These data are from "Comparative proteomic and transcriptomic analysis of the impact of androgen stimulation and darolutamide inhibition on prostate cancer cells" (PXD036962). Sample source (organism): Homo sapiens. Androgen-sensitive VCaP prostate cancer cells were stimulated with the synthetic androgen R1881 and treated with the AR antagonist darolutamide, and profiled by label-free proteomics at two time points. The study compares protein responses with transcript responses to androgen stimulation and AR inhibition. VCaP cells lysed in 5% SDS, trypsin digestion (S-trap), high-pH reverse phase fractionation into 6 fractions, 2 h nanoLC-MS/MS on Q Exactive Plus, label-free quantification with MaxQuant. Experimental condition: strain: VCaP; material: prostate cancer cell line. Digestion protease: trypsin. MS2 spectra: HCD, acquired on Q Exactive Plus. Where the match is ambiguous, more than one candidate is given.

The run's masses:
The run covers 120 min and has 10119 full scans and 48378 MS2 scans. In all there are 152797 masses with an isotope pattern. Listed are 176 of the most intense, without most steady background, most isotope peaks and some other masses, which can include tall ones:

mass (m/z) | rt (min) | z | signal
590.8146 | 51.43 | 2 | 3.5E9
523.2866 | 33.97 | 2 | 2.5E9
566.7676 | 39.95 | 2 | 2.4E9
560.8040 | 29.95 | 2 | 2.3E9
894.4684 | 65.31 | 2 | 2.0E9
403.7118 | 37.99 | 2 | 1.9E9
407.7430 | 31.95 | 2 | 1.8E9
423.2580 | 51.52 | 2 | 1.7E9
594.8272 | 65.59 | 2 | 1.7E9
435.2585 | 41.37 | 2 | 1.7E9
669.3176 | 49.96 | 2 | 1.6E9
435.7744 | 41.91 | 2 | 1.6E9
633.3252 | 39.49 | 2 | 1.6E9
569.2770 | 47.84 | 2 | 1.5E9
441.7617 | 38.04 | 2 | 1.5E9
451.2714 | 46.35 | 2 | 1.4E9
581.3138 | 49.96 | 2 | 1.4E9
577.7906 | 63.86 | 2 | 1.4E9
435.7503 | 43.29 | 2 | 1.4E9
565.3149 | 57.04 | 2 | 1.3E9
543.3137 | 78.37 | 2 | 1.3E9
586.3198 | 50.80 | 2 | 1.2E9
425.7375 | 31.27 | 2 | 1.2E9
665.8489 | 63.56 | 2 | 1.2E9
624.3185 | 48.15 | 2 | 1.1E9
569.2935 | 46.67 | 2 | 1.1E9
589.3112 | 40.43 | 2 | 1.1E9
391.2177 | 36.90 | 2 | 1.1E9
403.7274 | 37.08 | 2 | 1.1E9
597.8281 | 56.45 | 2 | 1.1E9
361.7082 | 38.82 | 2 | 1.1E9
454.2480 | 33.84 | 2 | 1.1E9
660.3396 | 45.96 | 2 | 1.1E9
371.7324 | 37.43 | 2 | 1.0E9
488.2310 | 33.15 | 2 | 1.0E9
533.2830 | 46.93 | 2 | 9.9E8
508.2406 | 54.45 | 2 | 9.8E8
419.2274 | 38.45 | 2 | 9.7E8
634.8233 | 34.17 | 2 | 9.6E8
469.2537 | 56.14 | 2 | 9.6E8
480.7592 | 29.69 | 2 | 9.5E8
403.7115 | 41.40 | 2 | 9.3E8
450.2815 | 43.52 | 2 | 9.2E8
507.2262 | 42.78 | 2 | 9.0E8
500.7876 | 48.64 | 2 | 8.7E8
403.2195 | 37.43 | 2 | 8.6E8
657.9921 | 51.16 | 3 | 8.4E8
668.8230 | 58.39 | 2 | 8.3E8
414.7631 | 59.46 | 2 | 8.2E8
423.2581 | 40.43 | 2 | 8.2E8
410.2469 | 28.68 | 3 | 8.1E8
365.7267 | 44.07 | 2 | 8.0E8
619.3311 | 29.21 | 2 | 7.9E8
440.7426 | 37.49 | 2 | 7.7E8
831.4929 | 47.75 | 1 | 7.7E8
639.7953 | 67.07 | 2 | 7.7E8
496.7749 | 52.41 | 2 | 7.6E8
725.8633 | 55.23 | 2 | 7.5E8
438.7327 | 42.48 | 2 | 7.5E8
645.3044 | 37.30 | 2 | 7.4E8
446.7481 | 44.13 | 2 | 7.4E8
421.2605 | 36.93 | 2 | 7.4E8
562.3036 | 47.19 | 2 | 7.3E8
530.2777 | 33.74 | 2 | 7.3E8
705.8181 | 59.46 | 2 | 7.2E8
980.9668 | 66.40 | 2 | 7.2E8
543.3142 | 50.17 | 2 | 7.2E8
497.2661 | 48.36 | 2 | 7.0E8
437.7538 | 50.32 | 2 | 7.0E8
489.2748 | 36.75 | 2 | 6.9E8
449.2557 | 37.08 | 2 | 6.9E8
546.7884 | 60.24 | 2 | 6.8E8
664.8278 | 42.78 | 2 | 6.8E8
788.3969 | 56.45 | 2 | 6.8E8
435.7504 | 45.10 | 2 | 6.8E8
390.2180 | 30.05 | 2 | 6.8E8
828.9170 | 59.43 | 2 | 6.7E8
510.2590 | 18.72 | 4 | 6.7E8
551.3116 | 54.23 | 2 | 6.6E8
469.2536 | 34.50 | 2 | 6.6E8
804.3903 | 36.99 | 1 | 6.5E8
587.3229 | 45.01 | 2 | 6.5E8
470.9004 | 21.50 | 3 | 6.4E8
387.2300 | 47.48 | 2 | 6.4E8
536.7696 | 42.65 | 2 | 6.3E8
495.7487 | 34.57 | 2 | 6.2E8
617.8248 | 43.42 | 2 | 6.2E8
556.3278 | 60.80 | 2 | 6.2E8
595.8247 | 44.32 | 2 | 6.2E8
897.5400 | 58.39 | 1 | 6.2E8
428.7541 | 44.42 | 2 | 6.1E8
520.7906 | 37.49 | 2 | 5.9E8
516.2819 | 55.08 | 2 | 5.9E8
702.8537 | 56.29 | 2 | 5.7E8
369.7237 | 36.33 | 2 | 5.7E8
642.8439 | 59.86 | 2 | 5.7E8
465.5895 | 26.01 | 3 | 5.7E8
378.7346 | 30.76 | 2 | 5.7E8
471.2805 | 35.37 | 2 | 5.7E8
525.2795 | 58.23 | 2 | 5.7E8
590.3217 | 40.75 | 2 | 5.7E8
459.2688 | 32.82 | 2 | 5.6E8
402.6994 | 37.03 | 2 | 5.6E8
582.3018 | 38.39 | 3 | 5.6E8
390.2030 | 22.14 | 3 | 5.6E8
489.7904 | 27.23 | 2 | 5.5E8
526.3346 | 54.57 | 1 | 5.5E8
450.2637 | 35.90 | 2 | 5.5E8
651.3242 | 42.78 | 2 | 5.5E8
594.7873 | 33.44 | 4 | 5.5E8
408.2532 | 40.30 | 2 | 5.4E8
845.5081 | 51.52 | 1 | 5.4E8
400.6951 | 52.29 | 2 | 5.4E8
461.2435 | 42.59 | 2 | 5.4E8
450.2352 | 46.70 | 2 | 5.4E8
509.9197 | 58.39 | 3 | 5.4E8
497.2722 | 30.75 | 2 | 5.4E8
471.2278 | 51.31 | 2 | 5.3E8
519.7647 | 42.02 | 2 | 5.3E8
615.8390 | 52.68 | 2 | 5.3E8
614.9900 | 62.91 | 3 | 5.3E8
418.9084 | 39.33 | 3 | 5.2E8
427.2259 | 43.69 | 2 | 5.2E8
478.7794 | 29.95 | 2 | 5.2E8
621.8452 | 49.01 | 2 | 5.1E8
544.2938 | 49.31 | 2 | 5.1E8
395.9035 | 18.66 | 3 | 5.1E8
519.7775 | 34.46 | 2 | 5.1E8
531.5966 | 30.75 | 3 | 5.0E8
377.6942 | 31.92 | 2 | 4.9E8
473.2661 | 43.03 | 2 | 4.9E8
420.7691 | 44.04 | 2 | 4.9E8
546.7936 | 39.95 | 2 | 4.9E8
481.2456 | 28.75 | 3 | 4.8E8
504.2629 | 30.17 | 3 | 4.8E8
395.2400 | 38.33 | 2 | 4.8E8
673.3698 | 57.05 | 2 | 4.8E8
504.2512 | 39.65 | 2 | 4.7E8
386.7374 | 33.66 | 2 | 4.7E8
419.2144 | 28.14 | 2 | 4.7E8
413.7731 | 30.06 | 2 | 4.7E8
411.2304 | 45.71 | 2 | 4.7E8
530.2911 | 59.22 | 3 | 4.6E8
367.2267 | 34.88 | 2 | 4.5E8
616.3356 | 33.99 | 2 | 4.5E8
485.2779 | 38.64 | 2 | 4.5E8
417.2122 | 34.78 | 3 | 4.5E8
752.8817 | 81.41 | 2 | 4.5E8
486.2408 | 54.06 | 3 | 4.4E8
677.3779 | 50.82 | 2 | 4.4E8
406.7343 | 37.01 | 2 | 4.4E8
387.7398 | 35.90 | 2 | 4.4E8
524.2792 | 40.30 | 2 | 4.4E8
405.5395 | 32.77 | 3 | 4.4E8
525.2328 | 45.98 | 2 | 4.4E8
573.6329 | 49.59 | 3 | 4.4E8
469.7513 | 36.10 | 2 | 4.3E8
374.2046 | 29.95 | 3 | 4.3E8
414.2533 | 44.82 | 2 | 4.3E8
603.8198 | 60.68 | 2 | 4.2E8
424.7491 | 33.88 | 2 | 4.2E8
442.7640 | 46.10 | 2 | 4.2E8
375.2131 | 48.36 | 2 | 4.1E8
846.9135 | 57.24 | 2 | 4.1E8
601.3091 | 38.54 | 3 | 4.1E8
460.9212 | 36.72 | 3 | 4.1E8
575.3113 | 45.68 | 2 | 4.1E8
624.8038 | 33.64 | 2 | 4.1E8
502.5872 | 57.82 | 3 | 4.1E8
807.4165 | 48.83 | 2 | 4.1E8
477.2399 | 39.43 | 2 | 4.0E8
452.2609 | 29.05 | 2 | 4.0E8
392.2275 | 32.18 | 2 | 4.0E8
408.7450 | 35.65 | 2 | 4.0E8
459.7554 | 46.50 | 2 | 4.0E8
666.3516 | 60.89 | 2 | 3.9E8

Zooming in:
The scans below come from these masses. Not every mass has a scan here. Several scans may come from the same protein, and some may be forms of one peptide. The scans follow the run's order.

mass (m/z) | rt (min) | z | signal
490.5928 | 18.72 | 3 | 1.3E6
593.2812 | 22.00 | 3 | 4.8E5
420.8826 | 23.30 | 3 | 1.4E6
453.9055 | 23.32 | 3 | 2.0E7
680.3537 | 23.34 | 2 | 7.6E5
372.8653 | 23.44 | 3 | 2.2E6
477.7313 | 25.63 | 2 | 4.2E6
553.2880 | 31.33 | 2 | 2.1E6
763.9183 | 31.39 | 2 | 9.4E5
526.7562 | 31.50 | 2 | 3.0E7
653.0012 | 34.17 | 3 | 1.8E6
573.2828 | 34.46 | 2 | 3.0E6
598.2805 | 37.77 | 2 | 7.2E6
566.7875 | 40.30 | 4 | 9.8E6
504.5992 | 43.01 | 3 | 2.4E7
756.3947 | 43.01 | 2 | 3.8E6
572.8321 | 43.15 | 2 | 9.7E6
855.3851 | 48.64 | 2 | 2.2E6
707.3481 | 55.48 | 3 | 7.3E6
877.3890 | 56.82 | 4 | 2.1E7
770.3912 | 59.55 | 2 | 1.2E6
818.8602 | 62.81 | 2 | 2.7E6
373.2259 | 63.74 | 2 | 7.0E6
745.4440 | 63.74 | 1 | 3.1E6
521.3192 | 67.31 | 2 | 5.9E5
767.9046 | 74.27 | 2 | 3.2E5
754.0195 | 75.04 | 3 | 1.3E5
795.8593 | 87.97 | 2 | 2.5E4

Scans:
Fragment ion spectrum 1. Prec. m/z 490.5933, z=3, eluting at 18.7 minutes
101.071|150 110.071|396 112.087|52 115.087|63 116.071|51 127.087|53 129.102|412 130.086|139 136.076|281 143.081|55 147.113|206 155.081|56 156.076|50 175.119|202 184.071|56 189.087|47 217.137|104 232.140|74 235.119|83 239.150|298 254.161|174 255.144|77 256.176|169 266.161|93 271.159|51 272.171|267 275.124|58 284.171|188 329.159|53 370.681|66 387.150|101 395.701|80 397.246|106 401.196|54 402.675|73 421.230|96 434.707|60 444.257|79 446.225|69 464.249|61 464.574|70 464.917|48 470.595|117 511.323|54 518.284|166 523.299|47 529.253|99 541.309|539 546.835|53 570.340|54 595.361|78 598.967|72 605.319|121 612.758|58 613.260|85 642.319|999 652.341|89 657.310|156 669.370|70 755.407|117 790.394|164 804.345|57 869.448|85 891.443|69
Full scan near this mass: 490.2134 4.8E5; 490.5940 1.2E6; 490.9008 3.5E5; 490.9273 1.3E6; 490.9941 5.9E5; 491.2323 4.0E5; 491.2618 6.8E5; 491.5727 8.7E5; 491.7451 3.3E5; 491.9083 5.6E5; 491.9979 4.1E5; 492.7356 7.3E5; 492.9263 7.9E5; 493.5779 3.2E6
Assignments: none made
Interpretation: no reliable match

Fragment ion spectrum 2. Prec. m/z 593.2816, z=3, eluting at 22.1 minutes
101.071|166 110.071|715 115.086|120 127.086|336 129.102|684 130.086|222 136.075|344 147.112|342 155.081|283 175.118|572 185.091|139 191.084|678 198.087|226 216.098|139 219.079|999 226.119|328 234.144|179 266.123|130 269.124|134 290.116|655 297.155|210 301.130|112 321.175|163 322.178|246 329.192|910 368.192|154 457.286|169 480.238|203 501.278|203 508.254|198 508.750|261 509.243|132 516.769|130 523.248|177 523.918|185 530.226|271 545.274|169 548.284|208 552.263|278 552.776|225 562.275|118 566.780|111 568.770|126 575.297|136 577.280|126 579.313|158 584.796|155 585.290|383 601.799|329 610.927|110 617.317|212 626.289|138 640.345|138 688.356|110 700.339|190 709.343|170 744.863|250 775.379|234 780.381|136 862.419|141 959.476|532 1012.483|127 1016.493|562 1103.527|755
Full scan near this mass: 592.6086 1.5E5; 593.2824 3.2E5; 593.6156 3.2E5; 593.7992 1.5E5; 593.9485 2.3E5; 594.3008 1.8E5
Assignments:
b2	219.079
y3	329.192
y11	1103.527
a2	191.084
b3	290.116
y1	175.118
y10	1016.493
y9	959.476
y12++	601.799
b3-CH4SO	226.119
b2-CH4SO	155.081
y11++	552.263
y10++	508.750
y16++	744.863
y7	775.379
int. GGT-H2O	198.087
y5	617.317
b4-CH4SO	297.155
y9++	480.238
y15-H2O++	700.339
y15++	709.343
y4	457.286
y8	862.419
int. PS	185.091
int. GGT	216.098
y17++	780.381
y6	688.356
Interpretation: M(ox)AAAGGTVSGPSSAC(cam)KPGR
Match confidence: 99%

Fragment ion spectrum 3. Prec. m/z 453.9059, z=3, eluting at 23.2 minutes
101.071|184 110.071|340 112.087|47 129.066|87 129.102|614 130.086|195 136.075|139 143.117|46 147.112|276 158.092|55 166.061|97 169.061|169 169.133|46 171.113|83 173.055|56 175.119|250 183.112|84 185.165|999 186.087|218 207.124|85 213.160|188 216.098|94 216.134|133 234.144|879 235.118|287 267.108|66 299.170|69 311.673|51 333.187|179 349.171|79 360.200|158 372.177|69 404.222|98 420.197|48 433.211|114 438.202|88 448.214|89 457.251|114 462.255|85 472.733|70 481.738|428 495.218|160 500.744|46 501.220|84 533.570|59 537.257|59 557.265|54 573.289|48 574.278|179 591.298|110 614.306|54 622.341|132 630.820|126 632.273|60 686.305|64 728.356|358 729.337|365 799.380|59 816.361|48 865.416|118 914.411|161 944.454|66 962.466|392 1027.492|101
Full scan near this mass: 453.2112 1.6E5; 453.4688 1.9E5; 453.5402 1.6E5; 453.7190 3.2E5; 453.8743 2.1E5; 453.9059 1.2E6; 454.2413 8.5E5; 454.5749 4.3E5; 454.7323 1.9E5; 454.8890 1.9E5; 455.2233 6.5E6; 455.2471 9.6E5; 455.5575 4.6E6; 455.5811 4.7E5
Assignments:
a2	185.165
y2	234.144
y1-H2O	129.102
y8++	481.738
y8	962.466
y6	728.356
imm. H	110.071
int. PH	235.118
y1	147.112
int. GQ	186.087
y1-NH3	130.086
b2	213.160
imm. Q	101.071
y10++	574.278
int. HELD	495.218
y2-H2O	216.134
y11++	630.820
y7	865.416
y7++	433.211
y5	591.298
y4	462.255
int. PH-CO	207.124
int. PHHE	501.220
int. LG	171.113
y3	349.171
y8-H2O++	472.733
int. PHH	372.177
int. LGQ	299.170
int. HE	267.108
y8-H2O	944.454
y9-NH3++	537.257
int. GQ-CO	158.092
int. PHHEL	614.306
int. GQPH	420.197
y5-H2O	573.289
int. LG-CO	143.117
Interpretation: VLGQPHHELDSK
Match confidence: 99%

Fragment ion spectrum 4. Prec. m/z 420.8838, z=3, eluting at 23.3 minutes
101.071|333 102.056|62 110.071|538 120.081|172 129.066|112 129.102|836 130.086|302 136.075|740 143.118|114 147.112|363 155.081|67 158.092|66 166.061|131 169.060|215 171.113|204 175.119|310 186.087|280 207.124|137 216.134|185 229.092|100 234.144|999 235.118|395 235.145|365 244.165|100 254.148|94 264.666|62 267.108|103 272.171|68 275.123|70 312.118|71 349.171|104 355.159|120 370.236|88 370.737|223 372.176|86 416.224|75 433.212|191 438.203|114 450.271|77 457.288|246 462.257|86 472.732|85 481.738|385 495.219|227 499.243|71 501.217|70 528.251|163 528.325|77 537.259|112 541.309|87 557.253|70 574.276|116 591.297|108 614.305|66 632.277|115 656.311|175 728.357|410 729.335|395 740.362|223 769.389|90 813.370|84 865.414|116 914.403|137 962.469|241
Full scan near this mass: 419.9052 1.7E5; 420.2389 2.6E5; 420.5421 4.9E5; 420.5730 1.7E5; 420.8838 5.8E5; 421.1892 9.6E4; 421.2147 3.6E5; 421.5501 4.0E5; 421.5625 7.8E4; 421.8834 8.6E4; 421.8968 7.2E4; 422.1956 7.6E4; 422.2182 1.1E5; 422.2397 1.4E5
Compared with scan 3, the neutral mass is about 99.07 Da lighter. The two peak together, so the shorter may have broken off the longer in the ion source. Shared peaks include scan 3's y4, y5, y6, y7, y7++, y8, y8++ and y10++.
Assignments:
y2	234.144
y1-H2O	129.102
imm. H	110.071
y6	728.357
int. PHHELD	729.335
y8++	481.738
y1	147.112
imm. Q	101.071
y1-NH3	130.086
y8	962.469
int. HELD	495.219
b2	171.113
y7++	433.212
y2-H2O	216.134
y7	865.414
y10++	574.276
a2	143.118
y5	591.297
y3	349.171
int. PHH	372.176
y4	462.257
y8-H2O++	472.732
int. PHHE	501.217
int. PHHEL	614.305
imm. E	102.056
Interpretation: LGQPHHELDSK
Match confidence: 99%

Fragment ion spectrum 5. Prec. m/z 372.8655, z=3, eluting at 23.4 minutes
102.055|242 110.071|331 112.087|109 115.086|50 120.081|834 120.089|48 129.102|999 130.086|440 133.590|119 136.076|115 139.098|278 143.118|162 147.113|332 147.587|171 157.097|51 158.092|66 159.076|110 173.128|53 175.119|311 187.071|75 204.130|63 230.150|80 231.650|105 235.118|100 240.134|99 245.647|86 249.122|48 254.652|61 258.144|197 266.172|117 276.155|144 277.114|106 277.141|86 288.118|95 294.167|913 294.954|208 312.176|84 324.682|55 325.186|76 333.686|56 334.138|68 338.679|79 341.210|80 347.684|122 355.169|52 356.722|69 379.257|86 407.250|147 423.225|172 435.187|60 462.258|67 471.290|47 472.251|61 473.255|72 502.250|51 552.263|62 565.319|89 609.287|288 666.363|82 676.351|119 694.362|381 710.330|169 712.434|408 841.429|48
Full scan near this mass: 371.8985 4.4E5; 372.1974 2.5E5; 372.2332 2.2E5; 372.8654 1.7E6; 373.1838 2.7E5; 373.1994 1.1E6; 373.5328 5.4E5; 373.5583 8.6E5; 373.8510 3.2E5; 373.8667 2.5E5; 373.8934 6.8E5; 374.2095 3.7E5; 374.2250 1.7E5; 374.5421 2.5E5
Assignments:
y1-H2O	129.102
b2	294.167
imm. F	120.081
y1-NH3	130.086
b6	694.362
y1	147.113
imm. H	110.071
y5	609.287
imm. E	102.055
y2-H2O	258.144
y3	423.225
b2++	147.587
y6	710.330
b3	407.250
y2	276.155
b6++	347.684
b6-H2O	676.351
a2	266.172
int. TG	159.076
imm. R-NH3	112.087
int. TGE	288.118
b5	565.319
a3	379.257
b2-NH3	277.141
b4-H2O++	245.647
a6	666.363
b6-H2O++	338.679
int. GE	187.071
int. GEF	334.138
b3++	204.130
y4	552.263
b4++	254.652
int. TGEF	435.187
b7	841.429
Interpretation: RHLTGEFEK
Match confidence: 99%

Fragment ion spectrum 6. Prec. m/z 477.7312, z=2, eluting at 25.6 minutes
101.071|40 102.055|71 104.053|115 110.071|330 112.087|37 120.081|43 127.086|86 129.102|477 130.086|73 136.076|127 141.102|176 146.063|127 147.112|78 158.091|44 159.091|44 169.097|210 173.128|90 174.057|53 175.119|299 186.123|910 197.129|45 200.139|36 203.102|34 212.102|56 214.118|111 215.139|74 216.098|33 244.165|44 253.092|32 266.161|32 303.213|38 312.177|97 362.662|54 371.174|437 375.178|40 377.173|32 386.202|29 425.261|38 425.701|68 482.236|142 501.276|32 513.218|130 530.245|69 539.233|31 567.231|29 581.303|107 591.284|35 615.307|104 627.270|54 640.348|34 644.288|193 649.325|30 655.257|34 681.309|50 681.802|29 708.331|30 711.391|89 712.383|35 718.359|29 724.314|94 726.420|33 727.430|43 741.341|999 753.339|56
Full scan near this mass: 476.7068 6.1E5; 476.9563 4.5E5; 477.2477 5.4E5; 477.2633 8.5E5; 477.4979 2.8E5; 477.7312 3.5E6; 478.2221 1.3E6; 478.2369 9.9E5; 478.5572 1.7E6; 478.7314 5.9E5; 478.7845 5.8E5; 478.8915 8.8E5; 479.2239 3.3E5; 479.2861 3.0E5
Assignments:
y5	741.341
a2	186.123
y5++	371.174
imm. H	110.071
y1	175.119
y4	644.288
y3-NH3	513.218
b2	214.118
y2	312.177
y5-NH3	724.314
y3	530.245
int. PN	212.102
y5-NH3++	362.662
int. VP	197.129
y1-NH3	158.091
imm. W	159.091
imm. R-NH3	112.087
int. PNW(diox)H	567.231
Interpretation: NVPNW(diox)HR
Match confidence: 90%

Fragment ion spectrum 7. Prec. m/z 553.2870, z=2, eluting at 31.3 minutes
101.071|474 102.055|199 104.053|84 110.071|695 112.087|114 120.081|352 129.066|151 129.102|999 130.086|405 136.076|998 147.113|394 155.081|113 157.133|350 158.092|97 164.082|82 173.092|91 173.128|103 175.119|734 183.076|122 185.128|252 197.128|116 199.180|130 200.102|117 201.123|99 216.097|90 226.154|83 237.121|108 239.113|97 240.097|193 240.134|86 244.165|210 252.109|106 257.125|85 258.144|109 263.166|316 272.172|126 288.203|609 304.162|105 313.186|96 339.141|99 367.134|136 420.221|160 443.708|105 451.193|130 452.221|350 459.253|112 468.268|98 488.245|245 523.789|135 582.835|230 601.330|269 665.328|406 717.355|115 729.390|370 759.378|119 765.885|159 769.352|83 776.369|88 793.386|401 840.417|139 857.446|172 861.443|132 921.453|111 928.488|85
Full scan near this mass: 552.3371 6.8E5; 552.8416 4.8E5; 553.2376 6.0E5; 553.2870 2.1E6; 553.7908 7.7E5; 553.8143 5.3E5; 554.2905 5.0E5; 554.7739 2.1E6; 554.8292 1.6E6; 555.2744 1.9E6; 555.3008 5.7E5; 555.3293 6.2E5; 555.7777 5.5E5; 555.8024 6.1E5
Assignments:
y1	175.119
imm. Q	101.071
y5	665.328
y6	793.386
y6-CH4SO	729.390
a2	157.133
y7-H2O++	452.221
y5-CH4SO	601.330
b2	185.128
y4-CH4SO	488.245
imm. E	102.055
y7-CH4SO	857.446
y3	451.193
imm. R-NH3	112.087
y7	921.453
y2	304.162
y1-NH3	158.092
b3	313.186
y8-CH4SO	928.488
imm. M	104.053
Interpretation: LAQQLTM(ox)ER
Match confidence: 99%

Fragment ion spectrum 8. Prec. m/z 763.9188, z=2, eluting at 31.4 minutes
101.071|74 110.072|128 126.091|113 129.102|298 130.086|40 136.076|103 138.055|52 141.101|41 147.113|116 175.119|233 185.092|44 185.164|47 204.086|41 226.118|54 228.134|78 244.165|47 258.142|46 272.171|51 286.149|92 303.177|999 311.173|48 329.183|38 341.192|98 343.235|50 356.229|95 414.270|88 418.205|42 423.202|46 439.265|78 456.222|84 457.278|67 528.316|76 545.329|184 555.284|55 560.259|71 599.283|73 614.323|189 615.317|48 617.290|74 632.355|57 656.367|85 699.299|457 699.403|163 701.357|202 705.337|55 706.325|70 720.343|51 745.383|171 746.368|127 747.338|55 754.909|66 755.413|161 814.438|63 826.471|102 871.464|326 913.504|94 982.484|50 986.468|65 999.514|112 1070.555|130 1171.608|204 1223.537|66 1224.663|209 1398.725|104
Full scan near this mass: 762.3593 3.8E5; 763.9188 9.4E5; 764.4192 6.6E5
Assignments:
y2	303.177
y8	871.464
y1	175.119
b12	1224.663
y11	1171.608
y6	701.357
y5	614.323
parent-NH3++	755.413
y10	1070.555
imm. K(ac)-NH3	126.091
y9	999.514
y13	1398.725
b8	826.471
b3	356.229
b9	913.504
y2-NH3	286.149
b6	656.367
int. GK(ac)	228.134
b4-H2O	439.265
b5	528.316
imm. Q	101.071
b4	457.278
parent-H2O++	754.909
y7	814.438
y9-NH3	982.484
int. GK(ac)T-H2O	311.173
int. GLS	258.142
int. SP	185.092
y3	418.205
int. GK(ac)T	329.183
Interpretation: KGK(ac)TAQGLSPVDQR
Match confidence: 80%
Runners-up: anything else (confidence 20%)

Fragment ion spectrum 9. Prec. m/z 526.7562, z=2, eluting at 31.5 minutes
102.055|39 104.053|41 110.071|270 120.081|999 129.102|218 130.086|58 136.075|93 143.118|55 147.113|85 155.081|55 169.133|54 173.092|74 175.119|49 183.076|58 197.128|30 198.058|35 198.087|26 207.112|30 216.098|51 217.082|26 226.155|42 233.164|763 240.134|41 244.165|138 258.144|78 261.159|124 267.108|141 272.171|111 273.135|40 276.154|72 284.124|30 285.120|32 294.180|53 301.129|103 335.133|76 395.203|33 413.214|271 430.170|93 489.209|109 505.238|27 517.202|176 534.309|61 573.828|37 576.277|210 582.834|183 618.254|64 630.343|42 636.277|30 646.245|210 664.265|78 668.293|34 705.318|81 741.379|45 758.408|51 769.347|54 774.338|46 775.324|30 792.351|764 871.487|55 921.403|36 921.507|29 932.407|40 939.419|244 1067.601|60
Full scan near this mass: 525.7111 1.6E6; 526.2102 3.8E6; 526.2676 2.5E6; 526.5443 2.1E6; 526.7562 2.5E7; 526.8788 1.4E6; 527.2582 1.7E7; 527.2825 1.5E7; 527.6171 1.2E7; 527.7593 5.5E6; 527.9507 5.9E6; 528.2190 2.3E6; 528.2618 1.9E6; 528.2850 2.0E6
Assignments:
imm. F	120.081
y6	792.351
a2	233.164
y3	413.214
imm. H	110.071
y7	939.419
y1-H2O	129.102
y4	576.277
int. SEYH	517.202
int. HE	267.108
b2	261.159
int. YH	301.129
int. EYH	430.170
imm. Y	136.075
y1	147.113
y5	705.318
y2-H2O	258.144
y2	276.154
y1-NH3	130.086
y6-H2O	774.338
int. YH-CO	273.135
imm. E	102.055
y7-H2O	921.403
y3-H2O	395.203
y6-NH3	775.324
int. SE	217.082
Interpretation: LFSEYHEK
Match confidence: 99%

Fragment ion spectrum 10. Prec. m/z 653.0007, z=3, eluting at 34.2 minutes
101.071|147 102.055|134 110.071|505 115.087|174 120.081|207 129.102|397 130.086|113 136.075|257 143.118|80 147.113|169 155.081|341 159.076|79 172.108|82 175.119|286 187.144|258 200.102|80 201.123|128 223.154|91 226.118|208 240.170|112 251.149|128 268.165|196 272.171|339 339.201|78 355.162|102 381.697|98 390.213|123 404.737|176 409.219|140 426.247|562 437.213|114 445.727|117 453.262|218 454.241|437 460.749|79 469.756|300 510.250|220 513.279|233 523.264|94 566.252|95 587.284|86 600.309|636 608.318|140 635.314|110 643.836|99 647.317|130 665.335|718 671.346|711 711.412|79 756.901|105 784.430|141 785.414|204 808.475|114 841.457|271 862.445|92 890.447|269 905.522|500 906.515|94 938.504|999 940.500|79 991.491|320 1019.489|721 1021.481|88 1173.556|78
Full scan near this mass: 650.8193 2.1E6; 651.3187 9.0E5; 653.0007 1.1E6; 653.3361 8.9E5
Assignments:
y10	938.504
b10	1019.489
b7	665.335
y7	671.346
y6	600.309
y4	426.247
b4	454.241
int. PG	155.081
a10	991.491
y10++	469.756
y1	175.119
y9	841.457
b9	890.447
y5	513.279
b10++	510.250
int. PQ	226.118
int. PGL	268.165
imm. Q	101.071
y8	784.430
y4-NH3	409.219
b6	608.318
imm. E	102.055
b9++	445.727
b4-NH3	437.213
b13-NH3++	635.314
int. PQE	355.162
b8++	381.697
b12++	587.284
int. AS	159.076
y10-H2O++	460.749
b12	1173.556
int. PGLA	339.201
Interpretation: RPAEPGGPQEPGLASSPPGR
Match confidence: 99%

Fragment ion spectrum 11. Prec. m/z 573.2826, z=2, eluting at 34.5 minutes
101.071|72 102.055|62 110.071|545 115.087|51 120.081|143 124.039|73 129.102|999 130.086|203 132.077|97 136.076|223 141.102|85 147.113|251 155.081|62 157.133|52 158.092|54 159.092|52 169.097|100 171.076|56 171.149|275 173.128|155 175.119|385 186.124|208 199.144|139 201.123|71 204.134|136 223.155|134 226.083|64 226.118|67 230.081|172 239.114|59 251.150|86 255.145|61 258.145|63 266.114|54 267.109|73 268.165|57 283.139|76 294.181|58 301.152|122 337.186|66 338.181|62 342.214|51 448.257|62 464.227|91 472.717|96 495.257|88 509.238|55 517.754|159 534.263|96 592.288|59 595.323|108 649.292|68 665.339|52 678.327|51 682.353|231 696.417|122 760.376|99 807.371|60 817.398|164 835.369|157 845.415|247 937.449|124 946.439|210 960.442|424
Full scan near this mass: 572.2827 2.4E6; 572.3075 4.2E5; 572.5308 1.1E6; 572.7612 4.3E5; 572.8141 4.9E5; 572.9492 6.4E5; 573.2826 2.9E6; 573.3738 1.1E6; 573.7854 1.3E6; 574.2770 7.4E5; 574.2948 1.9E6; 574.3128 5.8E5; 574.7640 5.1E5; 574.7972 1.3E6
Assignments:
y8	960.442
y1	175.119
y7	845.415
y6	682.353
imm. Y	136.076
b2	186.124
imm. F	120.081
b3	301.152
y5	595.323
b2-NH3	169.097
b3-H2O	283.139
y4	448.257
y1-NH3	158.092
Interpretation: GKDYSFSSVR
Match confidence: 99%

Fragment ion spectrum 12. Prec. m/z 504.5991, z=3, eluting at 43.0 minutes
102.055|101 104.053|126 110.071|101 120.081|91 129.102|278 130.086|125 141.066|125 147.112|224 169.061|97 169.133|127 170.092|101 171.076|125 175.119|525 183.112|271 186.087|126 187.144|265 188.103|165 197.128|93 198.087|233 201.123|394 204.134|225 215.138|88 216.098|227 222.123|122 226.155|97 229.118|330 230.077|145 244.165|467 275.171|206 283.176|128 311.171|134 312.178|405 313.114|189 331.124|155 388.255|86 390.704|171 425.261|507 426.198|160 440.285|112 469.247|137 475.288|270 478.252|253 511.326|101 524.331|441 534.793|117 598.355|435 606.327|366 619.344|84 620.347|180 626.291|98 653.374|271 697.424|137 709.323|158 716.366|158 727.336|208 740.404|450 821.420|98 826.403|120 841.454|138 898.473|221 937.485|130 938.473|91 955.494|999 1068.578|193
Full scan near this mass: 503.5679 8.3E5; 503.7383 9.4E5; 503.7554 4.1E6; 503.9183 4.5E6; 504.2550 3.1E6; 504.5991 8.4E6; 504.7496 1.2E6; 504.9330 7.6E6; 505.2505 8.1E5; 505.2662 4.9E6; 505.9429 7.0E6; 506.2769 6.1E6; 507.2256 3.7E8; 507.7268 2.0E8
Assignments:
y9	955.494
y1	175.119
y3	425.261
y6	740.404
y4	524.331
y2	312.178
a2	201.123
b2	229.118
y5	653.374
int. TL-CO	187.144
y9++	478.252
int. NT-H2O	198.087
int. NT	216.098
y8	898.473
y10	1068.578
int. DNT-H2O	313.114
int. NT-CO	188.103
b4-H2O	426.198
int. DNT	331.124
int. DN	230.077
y7	841.454
y9-H2O++	469.247
y9-H2O	937.485
y10++	534.793
imm. H	110.071
imm. E	102.055
int. TL-H2O	197.128
y9-NH3	938.473
int. TL	215.138
Interpretation: LDNTLGGTSEVIHR
Match confidence: 99%

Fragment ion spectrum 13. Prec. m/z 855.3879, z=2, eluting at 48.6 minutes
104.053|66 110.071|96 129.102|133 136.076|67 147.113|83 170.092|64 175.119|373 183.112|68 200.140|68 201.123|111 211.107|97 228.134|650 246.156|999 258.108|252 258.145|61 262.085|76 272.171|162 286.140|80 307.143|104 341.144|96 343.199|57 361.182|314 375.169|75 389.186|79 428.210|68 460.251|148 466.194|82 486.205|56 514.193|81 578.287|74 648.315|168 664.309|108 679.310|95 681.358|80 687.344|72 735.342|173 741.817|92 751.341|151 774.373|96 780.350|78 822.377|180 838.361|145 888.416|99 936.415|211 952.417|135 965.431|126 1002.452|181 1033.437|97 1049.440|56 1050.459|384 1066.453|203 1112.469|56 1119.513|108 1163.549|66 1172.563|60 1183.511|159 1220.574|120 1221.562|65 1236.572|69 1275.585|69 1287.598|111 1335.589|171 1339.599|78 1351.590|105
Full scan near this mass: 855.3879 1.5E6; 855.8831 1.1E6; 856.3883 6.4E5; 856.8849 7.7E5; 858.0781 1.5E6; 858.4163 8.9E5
Assignments:
y2	246.156
b2	228.134
y10	1050.459
y1	175.119
y3	361.182
y9	936.415
y8	822.377
y7	735.342
y13	1335.589
y6	648.315
y4	460.251
y12	1220.574
b2-NH3	211.107
y10-NH3	1033.437
y14++	741.817
int. N(deam)GI	286.140
int. NM(ox)	262.085
b3	375.169
a2	200.140
imm. M	104.053
y11	1163.549
Interpretation: INM(ox)N(deam)GINNSSGMVDAR
Match confidence: 98%

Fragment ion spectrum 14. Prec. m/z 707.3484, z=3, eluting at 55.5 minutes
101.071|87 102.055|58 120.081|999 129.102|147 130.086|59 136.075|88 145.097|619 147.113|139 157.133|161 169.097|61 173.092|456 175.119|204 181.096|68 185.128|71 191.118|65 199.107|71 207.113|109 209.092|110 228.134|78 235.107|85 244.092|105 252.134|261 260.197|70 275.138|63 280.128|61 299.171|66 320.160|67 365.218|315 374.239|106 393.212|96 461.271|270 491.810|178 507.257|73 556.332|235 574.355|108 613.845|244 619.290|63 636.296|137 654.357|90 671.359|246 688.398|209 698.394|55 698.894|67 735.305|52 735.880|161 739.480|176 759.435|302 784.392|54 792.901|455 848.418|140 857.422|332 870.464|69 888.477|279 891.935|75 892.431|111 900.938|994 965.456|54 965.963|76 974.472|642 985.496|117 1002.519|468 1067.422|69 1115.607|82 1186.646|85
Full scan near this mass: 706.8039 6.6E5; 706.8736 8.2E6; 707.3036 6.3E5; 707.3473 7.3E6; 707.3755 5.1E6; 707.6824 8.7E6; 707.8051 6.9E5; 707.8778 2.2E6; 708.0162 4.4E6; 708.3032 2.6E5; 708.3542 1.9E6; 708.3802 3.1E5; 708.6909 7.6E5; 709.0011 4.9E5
Assignments:
imm. F	120.081
y16++	900.938
y17++	974.472
a2	145.097
b2	173.092
y14++	792.901
y15++	857.422
y12++	671.359
y11++	613.845
y10++	556.332
y1	175.119
y9++	491.810
y7	739.480
y13++	735.880
int. AL-CO	157.133
y15-H2O++	848.418
y16-NH3++	892.431
int. FS-CO	207.113
int. EN	244.092
int. FS	235.107
y17-NH3++	965.963
y16-H2O++	891.935
int. AL	185.128
b3	320.160
int. PA	169.097
imm. E	102.055
y14-NH3++	784.392
Interpretation: TAFSENEDDESRPAVALIR
Match confidence: 99%
Probable co-eluting peptide: EPALNEANLSNLK (2+, m/z 706.87): y1 147.113, y2 260.197, y3 374.239, y4 461.271, y5 574.355, y6 688.398, y7 759.435, y8 888.477, y9 1002.519, y10 1115.607, y11 1186.646

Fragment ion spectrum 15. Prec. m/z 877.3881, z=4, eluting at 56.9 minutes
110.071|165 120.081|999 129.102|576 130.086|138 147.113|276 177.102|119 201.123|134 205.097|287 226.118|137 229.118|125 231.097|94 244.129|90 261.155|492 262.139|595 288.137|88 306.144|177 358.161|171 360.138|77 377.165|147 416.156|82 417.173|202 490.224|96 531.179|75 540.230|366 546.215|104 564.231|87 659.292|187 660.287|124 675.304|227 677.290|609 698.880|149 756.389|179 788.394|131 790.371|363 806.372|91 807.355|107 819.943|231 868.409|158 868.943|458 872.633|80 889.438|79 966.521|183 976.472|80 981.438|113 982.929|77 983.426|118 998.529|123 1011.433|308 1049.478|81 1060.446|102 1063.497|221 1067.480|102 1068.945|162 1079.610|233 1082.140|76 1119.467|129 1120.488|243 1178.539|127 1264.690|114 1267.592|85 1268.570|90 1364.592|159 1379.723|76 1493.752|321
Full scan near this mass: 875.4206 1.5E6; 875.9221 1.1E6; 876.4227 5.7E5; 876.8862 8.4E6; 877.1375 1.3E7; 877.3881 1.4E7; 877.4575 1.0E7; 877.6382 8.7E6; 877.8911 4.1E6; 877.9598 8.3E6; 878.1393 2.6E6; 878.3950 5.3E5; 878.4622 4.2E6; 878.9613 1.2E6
Assignments: none made
Interpretation: no reliable match

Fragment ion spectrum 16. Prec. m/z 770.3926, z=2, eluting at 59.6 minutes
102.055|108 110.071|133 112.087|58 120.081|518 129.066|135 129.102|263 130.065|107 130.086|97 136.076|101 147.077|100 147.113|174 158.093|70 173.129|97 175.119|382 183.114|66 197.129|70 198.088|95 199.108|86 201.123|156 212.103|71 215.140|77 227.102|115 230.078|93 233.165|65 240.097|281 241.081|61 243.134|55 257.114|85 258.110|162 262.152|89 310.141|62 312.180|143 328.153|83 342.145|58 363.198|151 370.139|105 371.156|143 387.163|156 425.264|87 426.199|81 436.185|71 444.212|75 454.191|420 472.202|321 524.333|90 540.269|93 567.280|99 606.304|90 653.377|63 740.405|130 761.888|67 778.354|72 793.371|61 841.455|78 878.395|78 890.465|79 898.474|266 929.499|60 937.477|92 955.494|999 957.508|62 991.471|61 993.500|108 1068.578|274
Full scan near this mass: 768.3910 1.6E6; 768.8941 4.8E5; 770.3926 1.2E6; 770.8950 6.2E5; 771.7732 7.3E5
Relative to scan 12, the neutral mass is about 28.00 Da heavier. The peaks in common include that scan's y3, y4, y5, y6, y7, y8, y9 and y10. Shifted by that mass: scan 12's b2 to 257.114.
Assignments:
y9	955.494
b4-H2O	454.191
y1	175.119
b4	472.202
y10	1068.578
y8	898.474
y2	312.180
b3	371.156
imm. H	110.071
y6	740.405
imm. E	102.055
b5-H2O	567.280
int. DN	230.078
y9-H2O	937.477
y4	524.333
y3	425.264
b2	257.114
y7	841.455
int. TL	215.140
a4	444.212
int. TL-H2O	197.129
y1-NH3	158.093
parent-NH3++	761.888
y5	653.377
imm. R-NH3	112.087
Interpretation: (fo)-LDNTLGGTSEVIHR
Match confidence: 90%

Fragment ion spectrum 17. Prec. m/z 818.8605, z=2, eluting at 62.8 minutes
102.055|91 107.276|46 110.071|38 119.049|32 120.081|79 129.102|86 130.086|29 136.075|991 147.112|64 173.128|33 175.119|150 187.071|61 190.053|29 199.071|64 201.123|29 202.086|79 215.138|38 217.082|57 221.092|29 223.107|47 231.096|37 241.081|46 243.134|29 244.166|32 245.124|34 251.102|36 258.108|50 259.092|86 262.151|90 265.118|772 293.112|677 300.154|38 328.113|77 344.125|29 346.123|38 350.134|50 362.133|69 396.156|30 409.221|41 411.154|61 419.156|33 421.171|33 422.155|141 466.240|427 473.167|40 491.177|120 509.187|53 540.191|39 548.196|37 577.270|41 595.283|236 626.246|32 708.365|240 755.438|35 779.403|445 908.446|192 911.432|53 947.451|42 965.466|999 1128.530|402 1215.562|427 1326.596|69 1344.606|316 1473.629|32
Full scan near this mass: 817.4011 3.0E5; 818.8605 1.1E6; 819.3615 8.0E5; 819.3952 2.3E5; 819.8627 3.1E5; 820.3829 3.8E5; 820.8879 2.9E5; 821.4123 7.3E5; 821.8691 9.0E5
Assignments:
y9	965.466
imm. Y	136.075
a2	265.118
b2	293.112
y7	779.403
y11	1215.562
y4	466.240
y10	1128.530
y12	1344.606
y6	708.365
y5	595.283
y8	908.446
y1	175.119
b3	422.155
b4-H2O	491.177
imm. E	102.055
y2	262.151
int. EE	259.092
imm. F	120.081
int. EES-H2O	328.113
y12-H2O	1326.596
int. ES-H2O	199.071
int. GE	187.071
int. ES	217.082
b4	509.187
int. YGE	350.134
int. GEA	258.108
int. SY-CO	223.107
int. EE-H2O	241.081
y9-H2O	947.451
y5-H2O	577.270
y3	409.221
int. EES	346.123
int. LEG	300.154
int. LE-CO	215.138
int. EE-CO	231.096
int. SY	251.102
y2-NH3	245.124
int. YGEA	421.171
int. LE	243.134
int. YG	221.092
Interpretation: YEESYGEALEGFSR
Match confidence: 99%

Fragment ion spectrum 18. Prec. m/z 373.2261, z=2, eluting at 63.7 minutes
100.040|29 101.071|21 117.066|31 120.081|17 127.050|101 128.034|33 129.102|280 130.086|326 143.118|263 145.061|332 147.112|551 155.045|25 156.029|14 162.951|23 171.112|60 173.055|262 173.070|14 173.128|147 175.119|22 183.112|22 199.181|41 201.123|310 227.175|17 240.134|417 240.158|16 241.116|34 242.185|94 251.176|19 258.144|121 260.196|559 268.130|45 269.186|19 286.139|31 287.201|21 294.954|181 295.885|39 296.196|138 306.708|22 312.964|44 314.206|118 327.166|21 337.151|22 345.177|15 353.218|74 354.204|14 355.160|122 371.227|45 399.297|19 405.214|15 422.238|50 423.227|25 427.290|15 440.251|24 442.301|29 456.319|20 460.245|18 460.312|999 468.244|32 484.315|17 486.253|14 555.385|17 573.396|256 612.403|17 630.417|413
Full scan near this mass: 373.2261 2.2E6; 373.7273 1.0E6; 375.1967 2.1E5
Assignments:
y4	460.312
y2	260.196
y1	147.112
y6	630.417
a2	145.061
y1-NH3	130.086
int. LS	201.123
y1-H2O	129.102
int. GL-CO	143.118
b2	173.055
y5	573.396
int. LS-CO	173.128
int. LSL-H2O	296.196
b4-H2O	355.160
a3	258.144
int. LSL	314.206
y2-H2O	242.185
int. GL	171.112
int. GLSL	371.227
b3-H2O	268.130
int. LL-CO	199.181
b5-H2O	468.244
b3	286.139
y4-H2O	442.301
b2-H2O	155.045
y6-H2O++	306.708
int. LS-H2O	183.112
y5++	287.201
int. LL	227.175
y6-H2O	612.403
y5-H2O	555.385
int. LSLL	427.290
b5	486.253
b2-NH3	156.029
Interpretation: N(deam)GLSLLK
Match confidence: 99%

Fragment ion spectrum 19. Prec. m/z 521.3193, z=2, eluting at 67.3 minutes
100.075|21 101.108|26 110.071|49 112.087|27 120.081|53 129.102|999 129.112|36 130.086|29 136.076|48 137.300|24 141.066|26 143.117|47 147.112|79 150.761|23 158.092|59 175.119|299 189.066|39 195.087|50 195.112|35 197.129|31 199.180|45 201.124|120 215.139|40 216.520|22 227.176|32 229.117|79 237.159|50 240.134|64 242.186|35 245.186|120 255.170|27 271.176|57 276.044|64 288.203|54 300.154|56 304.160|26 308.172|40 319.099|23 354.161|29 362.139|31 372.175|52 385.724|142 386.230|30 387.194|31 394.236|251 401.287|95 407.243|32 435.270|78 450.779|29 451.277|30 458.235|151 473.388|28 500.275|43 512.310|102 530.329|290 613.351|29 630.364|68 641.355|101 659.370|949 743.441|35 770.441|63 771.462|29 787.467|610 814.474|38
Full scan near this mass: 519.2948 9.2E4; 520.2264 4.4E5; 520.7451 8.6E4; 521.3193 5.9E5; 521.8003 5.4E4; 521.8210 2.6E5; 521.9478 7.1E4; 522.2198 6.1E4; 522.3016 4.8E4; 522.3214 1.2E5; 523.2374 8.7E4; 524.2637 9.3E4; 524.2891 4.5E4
Assignments:
y5	659.370
y6	787.467
y1	175.119
y4	530.329
y6++	394.236
y6-NH3++	385.724
b4	512.310
b5	641.355
y3	401.287
y6-NH3	770.441
y1-NH3	158.092
y2-NH3	271.176
y2	288.203
int. EEL	372.175
b2-H2O	237.159
imm. R	129.112
int. IK	242.186
a2	227.176
y7++ isotope	451.277
a5	613.351
y7++	450.779
b2	255.170
imm. R-NH3	112.087
imm. K	101.108
Interpretation: (fo)-LIKEELIR
Match confidence: 65%
Runners-up: (fo)-LLKEELLR (confidence 25%)
Mass alone cannot separate the I and L versions.

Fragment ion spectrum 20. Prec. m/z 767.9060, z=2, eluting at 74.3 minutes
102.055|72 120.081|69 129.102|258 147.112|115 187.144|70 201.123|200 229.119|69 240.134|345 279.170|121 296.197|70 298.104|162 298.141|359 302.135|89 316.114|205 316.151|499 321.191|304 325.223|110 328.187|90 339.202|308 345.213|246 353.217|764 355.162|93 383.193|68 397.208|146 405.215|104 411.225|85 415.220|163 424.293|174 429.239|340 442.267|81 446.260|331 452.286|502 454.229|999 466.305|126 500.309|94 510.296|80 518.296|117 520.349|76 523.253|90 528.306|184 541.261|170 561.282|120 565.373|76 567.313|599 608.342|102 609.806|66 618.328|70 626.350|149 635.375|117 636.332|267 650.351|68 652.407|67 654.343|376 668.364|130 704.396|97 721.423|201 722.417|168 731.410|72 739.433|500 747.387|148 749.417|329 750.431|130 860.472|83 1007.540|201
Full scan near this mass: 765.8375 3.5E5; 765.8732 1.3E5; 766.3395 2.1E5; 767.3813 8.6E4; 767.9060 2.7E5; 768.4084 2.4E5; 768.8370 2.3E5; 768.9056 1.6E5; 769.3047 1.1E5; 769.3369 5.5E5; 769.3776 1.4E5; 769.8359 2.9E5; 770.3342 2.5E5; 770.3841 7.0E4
Assignments:
y4	446.260
y1-H2O	129.102
y3	345.213
b3	316.114
y9	1007.540
b3-H2O	298.104
y7	747.387
y5	561.282
y1	147.112
y3-NH3	328.187
y8	860.472
a1	102.055
imm. F	120.081
Interpretation: EADLVFISVN(deam)TPTK
Match confidence: 99%

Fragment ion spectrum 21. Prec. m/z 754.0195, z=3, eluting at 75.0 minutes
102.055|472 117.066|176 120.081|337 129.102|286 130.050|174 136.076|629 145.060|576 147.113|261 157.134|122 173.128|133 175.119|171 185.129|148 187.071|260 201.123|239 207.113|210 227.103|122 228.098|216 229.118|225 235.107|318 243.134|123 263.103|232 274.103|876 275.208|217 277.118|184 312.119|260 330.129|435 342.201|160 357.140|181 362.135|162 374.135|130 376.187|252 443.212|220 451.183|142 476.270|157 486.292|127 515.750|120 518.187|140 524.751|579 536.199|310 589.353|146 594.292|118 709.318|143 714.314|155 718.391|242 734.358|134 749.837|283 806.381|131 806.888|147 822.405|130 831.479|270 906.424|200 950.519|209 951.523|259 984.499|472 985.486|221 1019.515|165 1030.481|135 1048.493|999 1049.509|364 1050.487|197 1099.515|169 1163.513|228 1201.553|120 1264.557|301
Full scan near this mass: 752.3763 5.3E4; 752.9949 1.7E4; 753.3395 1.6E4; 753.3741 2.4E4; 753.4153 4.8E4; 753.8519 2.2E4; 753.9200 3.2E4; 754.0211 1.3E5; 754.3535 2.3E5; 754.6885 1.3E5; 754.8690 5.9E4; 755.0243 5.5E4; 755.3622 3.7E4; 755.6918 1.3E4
Assignments:
y9	1048.493
b3	274.103
imm. Y	136.076
y9++	524.751
b2	145.060
imm. E	102.055
y9-CH4SO	984.499
imm. F	120.081
int. AY	235.107
b5	536.199
y11	1264.557
y1-H2O	129.102
y13++	749.837
y1	147.113
int. GE	187.071
int. FDI	376.187
int. DI-CO	201.123
int. FD	263.103
y10	1163.513
int. DI	229.118
y2	275.208
int. AY-CO	207.113
int. EF	277.118
a2	117.066
int. DII	342.201
y12++	714.314
int. IA	185.129
y14++ isotope	806.888
y6	709.318
int. AYTD	451.183
b5-H2O	518.187
y9-H2O	1030.481
y14++	806.381
y7	822.405
int. EL	243.134
int. PE	227.103
int. IA-CO	157.134
y9-H2O++	515.750
y5	594.292
Interpretation: SGEFDIIAYTDPELDM(ox)GDKK
Match confidence: 99%

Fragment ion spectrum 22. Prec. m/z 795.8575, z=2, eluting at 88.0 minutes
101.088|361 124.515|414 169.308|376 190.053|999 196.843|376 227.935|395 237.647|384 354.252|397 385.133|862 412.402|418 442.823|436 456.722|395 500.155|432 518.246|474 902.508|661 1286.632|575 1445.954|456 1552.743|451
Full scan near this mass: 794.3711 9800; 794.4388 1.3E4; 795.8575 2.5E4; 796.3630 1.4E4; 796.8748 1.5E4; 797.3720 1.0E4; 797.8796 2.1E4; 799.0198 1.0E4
Assignments:
b1	190.053
int. DPGD	385.133
y7	902.508
y11	1286.632
Interpretation: (ac)-M(ox)DPGDDWLVESLR
Match confidence: 30%
Runners-up: anything else (confidence 70%)

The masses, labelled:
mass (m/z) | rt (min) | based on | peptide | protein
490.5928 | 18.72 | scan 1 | not assigned | -
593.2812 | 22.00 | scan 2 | M(ox)AAAGGTVSGPSSAC(cam)KPGR | HECTD1
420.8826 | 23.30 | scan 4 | LGQPHHELDSK | MSI2
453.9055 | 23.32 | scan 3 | VLGQPHHELDSK | MSI2
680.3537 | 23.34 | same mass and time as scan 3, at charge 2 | VLGQPHHELDSK | MSI2
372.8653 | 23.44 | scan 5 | RHLTGEFEK | RAN
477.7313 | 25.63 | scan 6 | NVPNW(diox)HR | RAN
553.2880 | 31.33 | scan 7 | LAQQLTM(ox)ER | FAM114A1
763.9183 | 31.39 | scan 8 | KGK(ac)TAQGLSPVDQR (uncertain) | TRIM33, if the peptide is right
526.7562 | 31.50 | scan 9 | LFSEYHEK | HDHD5
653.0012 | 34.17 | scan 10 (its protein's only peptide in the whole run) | RPAEPGGPQEPGLASSPPGR | ABCA2 (rests on one peptide)
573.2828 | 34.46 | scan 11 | GKDYSFSSVR | TTC5
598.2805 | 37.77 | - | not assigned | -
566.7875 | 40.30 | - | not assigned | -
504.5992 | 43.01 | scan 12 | LDNTLGGTSEVIHR | SIN3A
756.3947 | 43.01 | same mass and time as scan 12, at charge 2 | LDNTLGGTSEVIHR | SIN3A
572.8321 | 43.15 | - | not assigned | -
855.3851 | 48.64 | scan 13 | INM(ox)N(deam)GINNSSGMVDAR | UBE2V2
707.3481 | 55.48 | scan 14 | TAFSENEDDESRPAVALIR | HECTD1
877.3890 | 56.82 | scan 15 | not assigned | -
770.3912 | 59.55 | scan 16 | (fo)-LDNTLGGTSEVIHR | SIN3A
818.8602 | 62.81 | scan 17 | YEESYGEALEGFSR | TTC5
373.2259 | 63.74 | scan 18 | N(deam)GLSLLK | YARS2
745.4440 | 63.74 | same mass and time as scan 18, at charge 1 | N(deam)GLSLLK | YARS2
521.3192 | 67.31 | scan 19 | (fo)-LIKEELIR (I or L uncertain) | DDX46 (or a close relative)
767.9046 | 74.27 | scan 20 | EADLVFISVN(deam)TPTK | UGDH
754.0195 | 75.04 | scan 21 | SGEFDIIAYTDPELDM(ox)GDKK | KMT2C
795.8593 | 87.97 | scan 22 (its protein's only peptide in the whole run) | (ac)-M(ox)DPGDDWLVESLR (only a guess) | WDR73, if the peptide is right (rests on one peptide)

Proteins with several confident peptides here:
- Scans 2 and 14: 2 peptides of E3 ubiquitin-protein ligase HECTD1 (HECTD1, Q9ULT8). These scans cover residues 240-258 and 948-966 of its 2610 residues.
- Scans 3 and 4: 2 peptides of RNA-binding protein Musashi homolog 2 (MSI2, Q96DH6). These scans cover residues 78-89 of its 328 residues.
- Scans 5 and 6: 2 peptides of GTP-binding nuclear protein Ran (RAN, P62826). These scans cover residues 29-37 and 100-106 of its 216 residues.
- Scans 11 and 17: 2 peptides of Tetratricopeptide repeat protein 5 (TTC5, Q8N0Z6). These scans cover residues 236-249 and 400-409 of its 440 residues.